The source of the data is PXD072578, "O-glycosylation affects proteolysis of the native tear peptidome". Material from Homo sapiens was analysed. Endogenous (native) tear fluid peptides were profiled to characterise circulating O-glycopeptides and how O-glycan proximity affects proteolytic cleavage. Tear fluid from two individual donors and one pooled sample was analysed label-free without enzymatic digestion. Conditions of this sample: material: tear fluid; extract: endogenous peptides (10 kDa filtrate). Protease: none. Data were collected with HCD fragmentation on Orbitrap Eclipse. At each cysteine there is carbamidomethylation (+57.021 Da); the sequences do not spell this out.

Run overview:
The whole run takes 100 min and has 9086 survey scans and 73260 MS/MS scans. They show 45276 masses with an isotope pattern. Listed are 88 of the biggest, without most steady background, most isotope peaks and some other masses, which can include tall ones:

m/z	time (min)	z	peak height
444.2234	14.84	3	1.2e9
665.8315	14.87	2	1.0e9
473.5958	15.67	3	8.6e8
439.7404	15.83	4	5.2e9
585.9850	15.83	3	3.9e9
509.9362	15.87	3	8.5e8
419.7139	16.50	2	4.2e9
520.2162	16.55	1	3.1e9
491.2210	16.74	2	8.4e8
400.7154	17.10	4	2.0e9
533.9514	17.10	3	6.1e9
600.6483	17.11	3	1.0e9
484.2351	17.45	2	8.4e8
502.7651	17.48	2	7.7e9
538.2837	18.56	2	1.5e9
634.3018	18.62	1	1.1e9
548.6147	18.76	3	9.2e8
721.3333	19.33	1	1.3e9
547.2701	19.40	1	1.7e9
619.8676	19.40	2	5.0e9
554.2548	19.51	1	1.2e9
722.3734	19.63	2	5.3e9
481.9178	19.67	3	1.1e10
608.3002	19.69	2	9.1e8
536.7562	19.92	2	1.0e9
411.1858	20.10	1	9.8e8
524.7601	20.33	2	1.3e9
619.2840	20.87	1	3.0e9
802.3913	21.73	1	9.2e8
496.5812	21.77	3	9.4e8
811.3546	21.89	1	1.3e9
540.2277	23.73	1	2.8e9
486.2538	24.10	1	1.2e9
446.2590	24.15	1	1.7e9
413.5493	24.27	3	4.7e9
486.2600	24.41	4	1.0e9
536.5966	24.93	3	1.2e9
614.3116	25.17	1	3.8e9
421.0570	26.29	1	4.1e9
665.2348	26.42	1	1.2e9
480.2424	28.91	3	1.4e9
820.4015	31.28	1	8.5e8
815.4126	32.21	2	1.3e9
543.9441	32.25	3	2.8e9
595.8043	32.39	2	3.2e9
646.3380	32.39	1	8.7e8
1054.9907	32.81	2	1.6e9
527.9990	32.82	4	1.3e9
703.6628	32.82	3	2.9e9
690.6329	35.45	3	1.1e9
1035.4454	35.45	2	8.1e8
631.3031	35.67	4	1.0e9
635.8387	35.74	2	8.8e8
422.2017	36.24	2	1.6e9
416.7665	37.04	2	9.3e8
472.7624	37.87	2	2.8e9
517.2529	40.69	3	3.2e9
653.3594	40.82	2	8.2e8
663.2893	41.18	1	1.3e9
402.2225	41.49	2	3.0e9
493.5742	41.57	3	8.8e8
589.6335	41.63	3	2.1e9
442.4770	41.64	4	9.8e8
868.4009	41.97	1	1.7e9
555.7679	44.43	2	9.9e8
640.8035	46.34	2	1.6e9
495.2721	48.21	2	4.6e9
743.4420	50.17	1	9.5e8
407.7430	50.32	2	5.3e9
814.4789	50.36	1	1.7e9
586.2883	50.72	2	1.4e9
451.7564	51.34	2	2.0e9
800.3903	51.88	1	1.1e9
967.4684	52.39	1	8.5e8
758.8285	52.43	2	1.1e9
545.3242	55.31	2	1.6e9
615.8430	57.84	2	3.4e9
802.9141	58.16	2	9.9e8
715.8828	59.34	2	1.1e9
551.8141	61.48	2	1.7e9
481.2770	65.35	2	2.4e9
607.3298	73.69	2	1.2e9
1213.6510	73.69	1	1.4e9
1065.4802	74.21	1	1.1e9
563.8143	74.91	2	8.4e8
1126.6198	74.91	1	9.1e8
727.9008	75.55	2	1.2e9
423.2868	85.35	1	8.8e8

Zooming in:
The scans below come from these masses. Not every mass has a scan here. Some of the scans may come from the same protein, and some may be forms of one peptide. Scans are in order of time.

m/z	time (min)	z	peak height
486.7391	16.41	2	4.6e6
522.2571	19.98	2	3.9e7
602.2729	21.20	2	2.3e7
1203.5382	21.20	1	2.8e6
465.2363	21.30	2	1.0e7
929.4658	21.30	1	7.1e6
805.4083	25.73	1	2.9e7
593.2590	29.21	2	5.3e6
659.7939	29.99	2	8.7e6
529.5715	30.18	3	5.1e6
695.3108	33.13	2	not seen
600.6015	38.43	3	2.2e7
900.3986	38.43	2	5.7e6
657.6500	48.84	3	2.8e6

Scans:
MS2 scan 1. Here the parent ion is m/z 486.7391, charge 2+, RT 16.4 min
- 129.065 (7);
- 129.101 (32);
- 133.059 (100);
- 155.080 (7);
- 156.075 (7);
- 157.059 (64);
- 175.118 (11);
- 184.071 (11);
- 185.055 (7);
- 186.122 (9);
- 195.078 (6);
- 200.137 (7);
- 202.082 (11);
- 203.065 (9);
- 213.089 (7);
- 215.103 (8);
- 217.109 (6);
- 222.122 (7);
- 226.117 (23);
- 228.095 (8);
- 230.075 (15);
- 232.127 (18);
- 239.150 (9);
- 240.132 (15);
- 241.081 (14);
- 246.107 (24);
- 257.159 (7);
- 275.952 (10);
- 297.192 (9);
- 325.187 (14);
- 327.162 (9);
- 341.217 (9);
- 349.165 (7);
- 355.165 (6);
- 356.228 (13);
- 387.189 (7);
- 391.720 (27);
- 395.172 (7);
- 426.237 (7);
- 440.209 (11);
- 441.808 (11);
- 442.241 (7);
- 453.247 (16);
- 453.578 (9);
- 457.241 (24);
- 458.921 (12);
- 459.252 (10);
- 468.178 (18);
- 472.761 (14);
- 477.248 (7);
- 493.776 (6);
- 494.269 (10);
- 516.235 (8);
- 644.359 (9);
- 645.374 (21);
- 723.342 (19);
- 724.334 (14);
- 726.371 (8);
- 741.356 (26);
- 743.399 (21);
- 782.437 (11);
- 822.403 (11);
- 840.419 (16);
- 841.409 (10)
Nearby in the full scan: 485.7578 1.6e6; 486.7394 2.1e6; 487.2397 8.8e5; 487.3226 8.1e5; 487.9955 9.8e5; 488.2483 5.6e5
Marked peaks:
* 133.059 = y1 +N
* 232.127 = y2 +V
* 457.241 = y5 +PGA
* 743.399 = y8 +GKT
* 230.075 = b2 +ND
* 516.235 = b5 +GKT
* 741.356 = b8 +PGA
* 840.419 = b9 +V
* 215.103 = y2-17
* 440.209 = y5-17
* 726.371 = y8-17
* 841.409 = y9-17
* 723.342 = b8-18
* 724.334 = b8-17
* 822.403 = b9-18
* 202.082 = a2
* 226.117 = int PGA
* 325.187 = int PGAV
* 327.162 = int TPGA
Proposed peptide: NDGKTPGAVN
How sure: 90%
From: Lysozyme C (LYZ, P61626)

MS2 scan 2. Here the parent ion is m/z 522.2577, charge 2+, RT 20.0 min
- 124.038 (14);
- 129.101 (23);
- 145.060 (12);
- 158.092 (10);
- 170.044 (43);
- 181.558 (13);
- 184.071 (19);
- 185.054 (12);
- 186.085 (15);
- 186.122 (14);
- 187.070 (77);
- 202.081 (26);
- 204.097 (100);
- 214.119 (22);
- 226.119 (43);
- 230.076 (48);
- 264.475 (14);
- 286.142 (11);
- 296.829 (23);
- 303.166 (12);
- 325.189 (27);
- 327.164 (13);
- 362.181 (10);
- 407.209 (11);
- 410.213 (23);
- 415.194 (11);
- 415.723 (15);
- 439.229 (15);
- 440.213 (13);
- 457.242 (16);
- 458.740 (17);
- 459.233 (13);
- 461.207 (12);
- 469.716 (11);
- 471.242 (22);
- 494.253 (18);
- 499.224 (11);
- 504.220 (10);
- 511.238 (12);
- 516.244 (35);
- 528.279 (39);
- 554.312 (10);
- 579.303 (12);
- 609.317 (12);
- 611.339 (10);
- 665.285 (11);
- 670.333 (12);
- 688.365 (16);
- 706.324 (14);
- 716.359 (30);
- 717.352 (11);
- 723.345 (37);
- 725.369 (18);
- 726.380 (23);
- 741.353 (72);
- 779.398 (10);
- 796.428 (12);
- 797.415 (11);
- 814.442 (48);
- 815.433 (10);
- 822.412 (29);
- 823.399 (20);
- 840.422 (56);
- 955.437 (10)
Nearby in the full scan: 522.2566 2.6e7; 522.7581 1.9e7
Relative to scan 1, the neutral mass is about 71.04 Da heavier. Shared peaks include scan 1's b2, b5, b8 and b9. Shifted by that mass: that scan's y1 to 204.097 (y2 here), y2 to 303.166 (y3 here), y5 to 528.279 (y6 here), y8 to 814.442 (y9 here).
Marked peaks:
* 204.097 = y2 +NA
* 303.166 = y3 +V
* 528.279 = y6 +PGA
* 814.442 = y9 +GKT
* 230.076 = b2 +ND
* 415.194 = b4 +GK
* 516.244 = b5 +T
* 741.353 = b8 +PGA
* 840.422 = b9 +V
* 186.085 = y2-18
* 187.070 = y2-17
* 286.142 = y3-17
* 796.428 = y9-18
* 797.415 = y9-17
* 723.345 = b8-18
* 822.412 = b9-18
* 823.399 = b9-17
* 202.081 = a2
* 186.122 = int GK
* 214.119 = int VN
* 226.119 = int PGA
* 325.189 = int PGAV
* 439.229 = int PGAVN
Proposed peptide: NDGKTPGAVNA
How sure: 99%
From: Lysozyme C (LYZ, P61626)

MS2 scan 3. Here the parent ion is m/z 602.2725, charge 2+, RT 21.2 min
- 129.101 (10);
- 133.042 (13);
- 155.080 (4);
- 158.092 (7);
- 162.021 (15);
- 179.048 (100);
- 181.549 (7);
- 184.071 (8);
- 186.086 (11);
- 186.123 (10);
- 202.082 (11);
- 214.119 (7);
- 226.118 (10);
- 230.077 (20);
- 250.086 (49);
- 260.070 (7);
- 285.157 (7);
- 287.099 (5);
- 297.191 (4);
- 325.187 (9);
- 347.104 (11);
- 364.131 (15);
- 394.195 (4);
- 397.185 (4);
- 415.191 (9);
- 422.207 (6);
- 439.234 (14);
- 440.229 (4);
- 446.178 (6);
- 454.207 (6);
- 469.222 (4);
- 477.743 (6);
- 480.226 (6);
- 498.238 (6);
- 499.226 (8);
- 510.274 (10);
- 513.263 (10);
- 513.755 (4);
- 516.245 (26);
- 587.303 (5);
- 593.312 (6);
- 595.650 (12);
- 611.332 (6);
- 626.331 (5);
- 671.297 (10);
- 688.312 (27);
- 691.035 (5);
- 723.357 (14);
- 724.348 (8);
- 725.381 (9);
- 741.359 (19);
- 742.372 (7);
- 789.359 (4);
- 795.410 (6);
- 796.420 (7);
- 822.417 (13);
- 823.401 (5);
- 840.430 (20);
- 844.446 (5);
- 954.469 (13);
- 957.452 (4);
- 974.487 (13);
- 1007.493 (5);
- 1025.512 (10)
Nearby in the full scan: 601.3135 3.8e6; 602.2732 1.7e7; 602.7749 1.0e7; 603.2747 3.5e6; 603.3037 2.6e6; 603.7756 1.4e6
Relative to scan 2, this peptide measures about 160.03 Da heavier. Shared peaks include that scan's b2, b4, b5, b8 and b9. Shifted by that mass: scan 2's y2 to 364.131 (y3 here), y6 to 688.312 (y7 here), y9 to 974.487 (y10 here).
Marked peaks:
* 179.048 = y1 +C
* 250.086 = y2 +A
* 364.131 = y3 +N
* 688.312 = y7
* 789.359 = y8 +T
* 974.487 = y10 +GK
* 230.077 = b2 +ND
* 287.099 = b3 +G
* 415.191 = b4 +K
* 516.245 = b5 +T
* 741.359 = b8 +PGA
* 840.430 = b9 +V
* 954.469 = b10 +N
* 477.743 = b10^2
* 1025.512 = b11 +A
* 513.263 = b11^2
* 347.104 = y3-17
* 446.178 = y4-17
* 671.297 = y7-17
* 957.452 = y10-17
* 397.185 = b4-18
* 498.238 = b5-18
* 499.226 = b5-17
* 723.357 = b8-18
* 822.417 = b9-18
* 823.401 = b9-17
* 469.222 = b10-17^2
* 1007.493 = b11-18
* 202.082 = a2
* 158.092 = int NA-28
* 186.086 = int NA
* 186.123 = int GK
* 214.119 = int VN
* 226.118 = int PGA
* 285.157 = int AVN
* 325.187 = int PGAV
* 439.234 = int PGAVN
* 510.274 = int PGAVNA
Proposed peptide: NDGKTPGAVNAC
How sure: 99%
From: Lysozyme C (LYZ, P61626)

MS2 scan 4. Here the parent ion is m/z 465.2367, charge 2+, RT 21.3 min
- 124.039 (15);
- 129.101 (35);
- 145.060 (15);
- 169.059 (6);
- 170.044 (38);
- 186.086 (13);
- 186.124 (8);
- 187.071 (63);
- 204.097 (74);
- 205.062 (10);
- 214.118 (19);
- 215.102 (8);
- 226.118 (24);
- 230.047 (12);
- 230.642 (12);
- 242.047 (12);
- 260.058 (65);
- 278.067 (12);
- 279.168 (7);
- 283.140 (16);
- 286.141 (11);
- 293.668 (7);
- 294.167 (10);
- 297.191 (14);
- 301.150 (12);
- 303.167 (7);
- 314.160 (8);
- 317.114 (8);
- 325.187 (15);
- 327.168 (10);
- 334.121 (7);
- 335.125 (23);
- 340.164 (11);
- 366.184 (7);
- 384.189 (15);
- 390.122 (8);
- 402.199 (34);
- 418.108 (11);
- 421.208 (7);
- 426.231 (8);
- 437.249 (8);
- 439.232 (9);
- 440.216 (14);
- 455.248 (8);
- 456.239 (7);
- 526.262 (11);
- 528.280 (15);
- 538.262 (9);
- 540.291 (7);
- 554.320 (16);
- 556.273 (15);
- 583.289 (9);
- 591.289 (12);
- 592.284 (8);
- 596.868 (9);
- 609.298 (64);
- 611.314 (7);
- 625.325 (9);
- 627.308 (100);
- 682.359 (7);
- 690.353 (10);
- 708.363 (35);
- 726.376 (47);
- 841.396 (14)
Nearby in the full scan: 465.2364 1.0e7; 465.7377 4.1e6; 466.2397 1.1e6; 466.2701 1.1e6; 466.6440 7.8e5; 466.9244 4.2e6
Relative to scan 2, this peptide measures about 114.04 Da lighter. Shared peaks include that scan's y2, y3 and y6. Moved by the same mass: scan 2's b4 to 301.150 (b3 here), b5 to 402.199 (b4 here), b8 to 627.308 (b7 here), b9 to 726.376 (b8 here).
Marked peaks:
* 204.097 = y2 +NA
* 303.167 = y3 +V
* 528.280 = y6 +PGA
* 301.150 = b3 +DGK
* 402.199 = b4 +T
* 556.273 = b6 +PG
* 627.308 = b7 +A
* 314.160 = b7^2
* 726.376 = b8 +V
* 186.086 = y2-18
* 187.071 = y2-17
* 286.141 = y3-17
* 611.314 = y7-18
* 283.140 = b3-18
* 384.189 = b4-18
* 538.262 = b6-18
* 609.298 = b7-18
* 708.363 = b8-18
* 145.060 = a2
* 456.239 = parent-18^2
* 186.124 = int GK
* 214.118 = int VN
* 226.118 = int PGA
* 325.187 = int PGAV
* 327.168 = int TPGA
* 439.232 = int PGAVN
Proposed peptide: DGKTPGAVNA
How sure: 99%
From: Lysozyme C (LYZ, P61626)

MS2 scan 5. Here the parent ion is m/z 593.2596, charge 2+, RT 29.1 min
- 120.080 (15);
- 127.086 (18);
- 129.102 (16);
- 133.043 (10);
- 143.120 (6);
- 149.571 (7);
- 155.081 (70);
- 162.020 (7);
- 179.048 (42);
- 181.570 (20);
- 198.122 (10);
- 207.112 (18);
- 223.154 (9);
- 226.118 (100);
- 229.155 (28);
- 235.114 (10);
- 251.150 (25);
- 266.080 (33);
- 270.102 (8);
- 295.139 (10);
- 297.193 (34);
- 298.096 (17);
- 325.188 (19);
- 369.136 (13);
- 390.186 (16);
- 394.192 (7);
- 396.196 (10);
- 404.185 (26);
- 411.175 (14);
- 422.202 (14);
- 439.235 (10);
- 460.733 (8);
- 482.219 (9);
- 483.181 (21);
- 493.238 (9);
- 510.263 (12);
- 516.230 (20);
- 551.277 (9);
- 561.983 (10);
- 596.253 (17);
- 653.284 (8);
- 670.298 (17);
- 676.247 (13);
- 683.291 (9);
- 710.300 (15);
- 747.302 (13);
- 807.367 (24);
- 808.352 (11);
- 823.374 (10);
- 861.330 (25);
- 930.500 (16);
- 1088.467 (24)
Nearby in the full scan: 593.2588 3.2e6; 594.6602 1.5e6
Marked peaks:
* 179.048 = y1 +C
* 266.080 = y2 +S
* 516.230 = y4 +HL
* 676.247 = y5 +C
* 747.302 = y6 +A
* 861.330 = y7 +N
* 1088.467 = y10 +GAV
* 155.081 = b2 +PG
* 226.118 = b3 +A
* 325.188 = b4 +V
* 439.235 = b5 +N
* 510.263 = b6 +A
* 670.298 = b7 +C
* 807.367 = b8 +H
* 404.185 = b8^2
* 460.733 = b9^2 +L
* 422.202 = b5-17
* 493.238 = b6-17
* 653.284 = b7-17
* 127.086 = a2
* 198.122 = a3
* 297.193 = a4
* 223.154 = int HL-28
* 251.150 = int HL
* 270.102 = int CH-28
* 298.096 = int CH
* 369.136 = int ACH
* 482.219 = int ACHL
* 483.181 = int NACH
* 133.043 = C(cam) immonium
Proposed peptide: PGAVNACHLSC
How sure: 99%
From: Lysozyme C (LYZ, P61626)

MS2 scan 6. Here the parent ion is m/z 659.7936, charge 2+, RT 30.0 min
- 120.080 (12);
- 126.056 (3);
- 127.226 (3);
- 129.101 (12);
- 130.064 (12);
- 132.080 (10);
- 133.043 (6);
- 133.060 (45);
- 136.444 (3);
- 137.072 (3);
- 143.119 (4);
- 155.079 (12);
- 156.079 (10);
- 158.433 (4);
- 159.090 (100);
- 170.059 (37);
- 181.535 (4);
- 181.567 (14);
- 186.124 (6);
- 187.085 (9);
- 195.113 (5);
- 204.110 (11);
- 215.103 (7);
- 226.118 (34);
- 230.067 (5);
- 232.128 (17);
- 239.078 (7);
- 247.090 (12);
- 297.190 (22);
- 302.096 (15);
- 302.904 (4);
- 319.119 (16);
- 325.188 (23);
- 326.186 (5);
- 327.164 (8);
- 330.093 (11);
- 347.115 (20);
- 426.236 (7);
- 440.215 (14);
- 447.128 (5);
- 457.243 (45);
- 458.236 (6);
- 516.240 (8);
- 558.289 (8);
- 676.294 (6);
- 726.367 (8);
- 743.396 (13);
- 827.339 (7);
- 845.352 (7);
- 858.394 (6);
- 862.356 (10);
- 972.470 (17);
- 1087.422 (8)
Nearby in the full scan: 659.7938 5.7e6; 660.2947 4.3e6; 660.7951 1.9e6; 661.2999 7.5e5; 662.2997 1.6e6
Relative to scan 1, the neutral mass is about 346.11 Da heavier. Recurring here: scan 1's y1, y2, y5 and y8. Moved by the same mass: that scan's b5 to 862.356 (b7 here).
Marked peaks:
* 133.060 = y1 +N
* 232.128 = y2 +V
* 457.243 = y5 +PGA
* 558.289 = y6 +T
* 743.396 = y8 +GK
* 972.470 = y10 +ND
* 347.115 = b2 +WC
* 862.356 = b7
* 215.103 = y2-17
* 440.215 = y5-17
* 726.367 = y8-17
* 319.119 = a2
* 155.079 = int PG
* 186.124 = int GK
* 226.118 = int PGA
* 325.188 = int PGAV
* 327.164 = int TPGA
* 447.128 = int CNDG
* 133.043 = C(cam) immonium
* 159.090 = W immonium
Proposed peptide: WCNDGKTPGAVN
How sure: 99%
From: Lysozyme C (LYZ, P61626)

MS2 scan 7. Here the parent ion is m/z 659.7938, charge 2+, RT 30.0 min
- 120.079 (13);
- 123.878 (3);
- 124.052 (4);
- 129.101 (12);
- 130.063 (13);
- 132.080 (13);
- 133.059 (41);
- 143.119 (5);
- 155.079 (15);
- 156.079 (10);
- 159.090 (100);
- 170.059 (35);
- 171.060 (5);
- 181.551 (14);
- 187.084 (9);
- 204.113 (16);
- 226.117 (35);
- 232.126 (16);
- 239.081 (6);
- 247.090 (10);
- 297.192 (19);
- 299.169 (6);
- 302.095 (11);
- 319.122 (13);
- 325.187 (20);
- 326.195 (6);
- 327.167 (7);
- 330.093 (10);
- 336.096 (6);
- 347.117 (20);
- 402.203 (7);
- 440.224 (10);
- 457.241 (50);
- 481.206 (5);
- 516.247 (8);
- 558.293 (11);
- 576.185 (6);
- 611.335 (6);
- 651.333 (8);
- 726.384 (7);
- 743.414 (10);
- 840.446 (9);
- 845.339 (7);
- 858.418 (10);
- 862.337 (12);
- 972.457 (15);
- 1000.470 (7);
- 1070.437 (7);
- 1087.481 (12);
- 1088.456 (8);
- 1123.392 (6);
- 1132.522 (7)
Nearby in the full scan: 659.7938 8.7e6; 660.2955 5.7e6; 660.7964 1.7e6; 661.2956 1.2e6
The same precursor as scan 6 and at about the same time. The peaks in common include that scan's b2, b7, y1, y2, y5, y6, y8 and y10.
Marked peaks:
* 133.059 = y1 +N
* 232.126 = y2 +V
* 457.241 = y5 +PGA
* 558.293 = y6 +T
* 743.414 = y8 +GK
* 858.418 = y9 +D
* 972.457 = y10 +N
* 1132.522 = y11 +C
* 347.117 = b2 +WC
* 576.185 = b4 +ND
* 862.337 = b7 +GKT
* 1087.481 = b10 +PGA
* 726.384 = y8-17
* 845.339 = b7-17
* 1070.437 = b10-17
* 319.122 = a2
* 155.079 = int PG
* 226.117 = int PGA
* 325.187 = int PGAV
* 327.167 = int TPGA
* 159.090 = W immonium
Proposed peptide: WCNDGKTPGAVN
How sure: 99%
From: Lysozyme C (LYZ, P61626)

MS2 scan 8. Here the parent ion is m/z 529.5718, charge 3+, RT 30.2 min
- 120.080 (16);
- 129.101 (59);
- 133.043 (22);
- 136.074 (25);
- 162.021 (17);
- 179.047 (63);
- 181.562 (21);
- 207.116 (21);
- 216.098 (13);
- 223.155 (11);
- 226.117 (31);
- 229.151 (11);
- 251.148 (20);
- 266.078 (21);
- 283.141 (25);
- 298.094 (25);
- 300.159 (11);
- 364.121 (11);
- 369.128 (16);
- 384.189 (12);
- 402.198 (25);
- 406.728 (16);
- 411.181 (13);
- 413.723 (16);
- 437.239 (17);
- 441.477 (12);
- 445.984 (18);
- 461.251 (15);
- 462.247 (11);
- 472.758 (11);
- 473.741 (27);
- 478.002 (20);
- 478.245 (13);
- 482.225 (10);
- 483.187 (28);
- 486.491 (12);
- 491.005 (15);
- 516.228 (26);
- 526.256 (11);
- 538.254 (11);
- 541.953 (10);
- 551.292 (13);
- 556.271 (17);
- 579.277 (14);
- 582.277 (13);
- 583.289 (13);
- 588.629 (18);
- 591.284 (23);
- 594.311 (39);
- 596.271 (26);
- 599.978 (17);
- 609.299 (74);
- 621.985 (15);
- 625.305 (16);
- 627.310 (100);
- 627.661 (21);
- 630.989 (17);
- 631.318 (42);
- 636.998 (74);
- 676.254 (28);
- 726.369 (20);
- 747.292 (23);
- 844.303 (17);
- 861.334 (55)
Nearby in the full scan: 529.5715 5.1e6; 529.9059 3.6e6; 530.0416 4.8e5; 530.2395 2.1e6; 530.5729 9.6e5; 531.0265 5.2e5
Relative to scan 5, this peptide measures about 401.19 Da heavier. Recurring here: that scan's y1, y2, y4, y5, y6 and y7. Shifted by that mass: that scan's b2 to 556.271 (b6 here), b3 to 627.310 (b7 here), b4 to 726.369 (b8 here).
Marked peaks:
* 179.047 = y1 +C
* 266.078 = y2 +S
* 516.228 = y4 +HL
* 676.254 = y5 +C
* 747.292 = y6 +A
* 861.334 = y7 +N
* 402.198 = b4
* 556.271 = b6 +PG
* 627.310 = b7 +A
* 726.369 = b8 +V
* 844.303 = y7-17
* 283.141 = b3-18
* 384.189 = b4-18
* 482.225 = b5-17
* 538.254 = b6-18
* 609.299 = b7-18
* 596.271 = b12-17^2
* 226.117 = int PGA
* 411.181 = int CHL
* 133.043 = C(cam) immonium
Proposed peptide: DGKTPGAVNACHLSC
How sure: 99%
From: Lysozyme C (LYZ, P61626)

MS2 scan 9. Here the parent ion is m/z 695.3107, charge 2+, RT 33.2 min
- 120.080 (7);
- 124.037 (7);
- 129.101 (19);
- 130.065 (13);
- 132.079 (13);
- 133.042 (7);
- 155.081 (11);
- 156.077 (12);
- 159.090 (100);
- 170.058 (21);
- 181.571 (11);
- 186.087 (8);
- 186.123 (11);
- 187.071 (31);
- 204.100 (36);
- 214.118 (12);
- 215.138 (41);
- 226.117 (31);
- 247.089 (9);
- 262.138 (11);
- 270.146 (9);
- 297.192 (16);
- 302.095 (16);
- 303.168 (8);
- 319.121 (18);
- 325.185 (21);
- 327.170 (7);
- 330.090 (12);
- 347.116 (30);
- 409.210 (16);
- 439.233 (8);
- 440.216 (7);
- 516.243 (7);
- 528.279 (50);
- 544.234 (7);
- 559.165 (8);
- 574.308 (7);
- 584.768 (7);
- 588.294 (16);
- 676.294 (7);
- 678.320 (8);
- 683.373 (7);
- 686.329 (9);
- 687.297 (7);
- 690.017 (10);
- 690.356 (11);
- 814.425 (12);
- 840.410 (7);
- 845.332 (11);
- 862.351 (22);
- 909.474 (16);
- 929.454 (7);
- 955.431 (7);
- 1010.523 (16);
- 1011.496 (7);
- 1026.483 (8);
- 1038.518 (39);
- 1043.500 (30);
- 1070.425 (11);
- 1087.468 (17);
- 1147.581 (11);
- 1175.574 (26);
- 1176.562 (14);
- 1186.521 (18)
Compared with scan 7, this peptide measures about 71.03 Da heavier. The peaks in common include scan 7's b2, b7 and b10. Shifted by that mass: scan 7's y1 to 204.100 (y2 here), y2 to 303.168 (y3 here), y5 to 528.279 (y6 here), y9 to 929.454 (y10 here), y10 to 1043.500 (y11 here).
Marked peaks:
* 204.100 = y2 +NA
* 303.168 = y3 +V
* 528.279 = y6 +PGA
* 929.454 = y10
* 1043.500 = y11 +N
* 347.116 = b2 +WC
* 862.351 = b7
* 1087.468 = b10 +PGA
* 544.234 = b10^2
* 1186.521 = b11 +V
* 186.087 = y2-18
* 187.071 = y2-17
* 1026.483 = y11-17
* 559.165 = b4-17
* 845.332 = b7-17
* 1070.425 = b10-17
* 584.768 = b11-18^2
* 319.121 = a2
* 155.081 = int PG
* 186.123 = int GK
* 214.118 = int VN
* 226.117 = int PGA
* 325.185 = int PGAV
* 133.042 = C(cam) immonium
* 159.090 = W immonium
Proposed peptide: WCNDGKTPGAVNA
How sure: 90%
From: Lysozyme C (LYZ, P61626)

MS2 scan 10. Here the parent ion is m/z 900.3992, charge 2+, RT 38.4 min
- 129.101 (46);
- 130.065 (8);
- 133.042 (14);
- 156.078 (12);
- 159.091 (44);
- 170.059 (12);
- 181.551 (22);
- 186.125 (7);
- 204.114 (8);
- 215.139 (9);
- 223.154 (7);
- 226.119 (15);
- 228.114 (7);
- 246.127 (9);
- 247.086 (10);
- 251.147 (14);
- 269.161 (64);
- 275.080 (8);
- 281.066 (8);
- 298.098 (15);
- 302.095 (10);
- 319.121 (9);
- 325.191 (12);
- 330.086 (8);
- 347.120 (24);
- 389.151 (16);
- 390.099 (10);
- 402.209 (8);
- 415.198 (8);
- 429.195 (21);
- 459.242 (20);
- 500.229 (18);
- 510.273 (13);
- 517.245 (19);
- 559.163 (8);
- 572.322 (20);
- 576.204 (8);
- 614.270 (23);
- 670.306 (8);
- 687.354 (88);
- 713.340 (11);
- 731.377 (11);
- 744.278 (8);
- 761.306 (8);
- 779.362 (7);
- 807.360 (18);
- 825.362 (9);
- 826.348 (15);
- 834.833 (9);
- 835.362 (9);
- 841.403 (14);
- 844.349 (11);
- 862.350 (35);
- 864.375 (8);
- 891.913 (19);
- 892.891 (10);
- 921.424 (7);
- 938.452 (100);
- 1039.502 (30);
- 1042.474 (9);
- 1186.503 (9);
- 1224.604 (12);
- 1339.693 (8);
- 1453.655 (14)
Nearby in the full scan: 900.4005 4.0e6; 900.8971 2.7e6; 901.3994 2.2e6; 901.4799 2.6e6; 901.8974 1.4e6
Relative to scan 9, the neutral mass is about 410.18 Da heavier. Shared peaks include scan 9's b2 and b7. Moved by the same mass: that scan's y2 to 614.270 (y5 here), y3 to 713.340 (y6 here), y6 to 938.452 (y9 here).
Marked peaks:
* 269.161 = y2 +HL
* 429.195 = y3 +C
* 500.229 = y4 +A
* 614.270 = y5 +N
* 713.340 = y6 +V
* 841.403 = y8 +GA
* 938.452 = y9 +P
* 1039.502 = y10 +T
* 1224.604 = y12 +GK
* 807.360 = y15^2 +CND
* 347.120 = b2 +WC
* 761.306 = b6
* 862.350 = b7 +T
* 921.424 = y9-17
* 559.163 = b4-17
* 744.278 = b6-17
* 844.349 = b7-18
* 826.348 = b15-17^2
* 319.121 = a2
* 186.125 = int GK
* 226.119 = int PGA
* 247.086 = int CN-28
* 275.080 = int CN
* 298.098 = int CH
* 133.042 = C(cam) immonium
* 159.091 = W immonium
Proposed peptide: WCNDGKTPGAVNACHL
How sure: 99%
From: Lysozyme C (LYZ, P61626)

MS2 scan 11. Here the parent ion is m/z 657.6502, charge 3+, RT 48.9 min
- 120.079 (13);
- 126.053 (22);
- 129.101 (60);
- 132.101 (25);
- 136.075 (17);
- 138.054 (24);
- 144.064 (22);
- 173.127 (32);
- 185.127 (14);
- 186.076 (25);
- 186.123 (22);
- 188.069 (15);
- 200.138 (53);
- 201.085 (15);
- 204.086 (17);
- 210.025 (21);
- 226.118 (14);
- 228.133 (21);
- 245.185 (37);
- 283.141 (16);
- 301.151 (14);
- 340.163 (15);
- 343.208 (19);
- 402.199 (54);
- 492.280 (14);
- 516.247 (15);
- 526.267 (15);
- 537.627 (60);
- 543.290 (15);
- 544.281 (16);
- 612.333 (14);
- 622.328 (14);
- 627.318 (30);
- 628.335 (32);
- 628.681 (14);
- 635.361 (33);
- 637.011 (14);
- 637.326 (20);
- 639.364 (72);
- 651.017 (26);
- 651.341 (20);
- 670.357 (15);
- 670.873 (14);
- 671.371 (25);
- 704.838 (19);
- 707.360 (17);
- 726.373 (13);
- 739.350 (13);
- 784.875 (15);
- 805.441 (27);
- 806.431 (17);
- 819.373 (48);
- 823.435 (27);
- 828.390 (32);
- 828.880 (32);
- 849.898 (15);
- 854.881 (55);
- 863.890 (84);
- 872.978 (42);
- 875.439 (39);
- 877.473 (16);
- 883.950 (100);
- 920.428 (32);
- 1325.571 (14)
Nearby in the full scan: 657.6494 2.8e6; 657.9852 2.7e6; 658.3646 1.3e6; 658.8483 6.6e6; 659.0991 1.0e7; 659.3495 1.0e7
Against scan 8, the neutral mass is about 384.24 Da heavier. The peaks in common include scan 8's b4, b7 and b8.
Marked peaks:
* 132.101 = y1 +L
* 245.185 = y2 +L
* 301.151 = b3 +DGK
* 402.199 = b4 +T
* 627.318 = b7 +PGA
* 726.373 = b8 +V
* 704.838 = b14^2
* 863.890 = b17^2 +CSA
* 920.428 = b18^2 +L
* 283.141 = b3-18
* 819.373 = b16-18^2
* 854.881 = b17-18^2
* 226.118 = int PGA
* 228.133 = int GAV
Proposed peptide: DGKTPGAVNACHLSCSALL
How sure: 90%
From: Lysozyme C (LYZ, P61626)

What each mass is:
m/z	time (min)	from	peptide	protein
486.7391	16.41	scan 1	NDGKTPGAVN	LYZ
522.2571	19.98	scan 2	NDGKTPGAVNA	LYZ
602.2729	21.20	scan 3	NDGKTPGAVNAC	LYZ
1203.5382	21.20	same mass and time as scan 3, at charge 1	NDGKTPGAVNAC	LYZ
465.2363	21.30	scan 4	DGKTPGAVNA	LYZ
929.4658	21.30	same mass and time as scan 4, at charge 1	DGKTPGAVNA	LYZ
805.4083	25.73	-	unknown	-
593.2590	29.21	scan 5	PGAVNACHLSC	LYZ
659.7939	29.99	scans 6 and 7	WCNDGKTPGAVN	LYZ
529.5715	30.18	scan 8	DGKTPGAVNACHLSC	LYZ
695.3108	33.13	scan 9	WCNDGKTPGAVNA	LYZ
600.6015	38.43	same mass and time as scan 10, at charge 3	WCNDGKTPGAVNACHL	LYZ
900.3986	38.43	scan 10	WCNDGKTPGAVNACHL	LYZ
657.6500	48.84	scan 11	DGKTPGAVNACHLSCSALL	LYZ

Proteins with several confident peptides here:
- Scans 1, 2, 3, 4, 5, 6, 7, 8, 9, 10 and 11: 10 peptides of Lysozyme C (LYZ, P61626). These scans cover residues 82-103 of its 148 residues.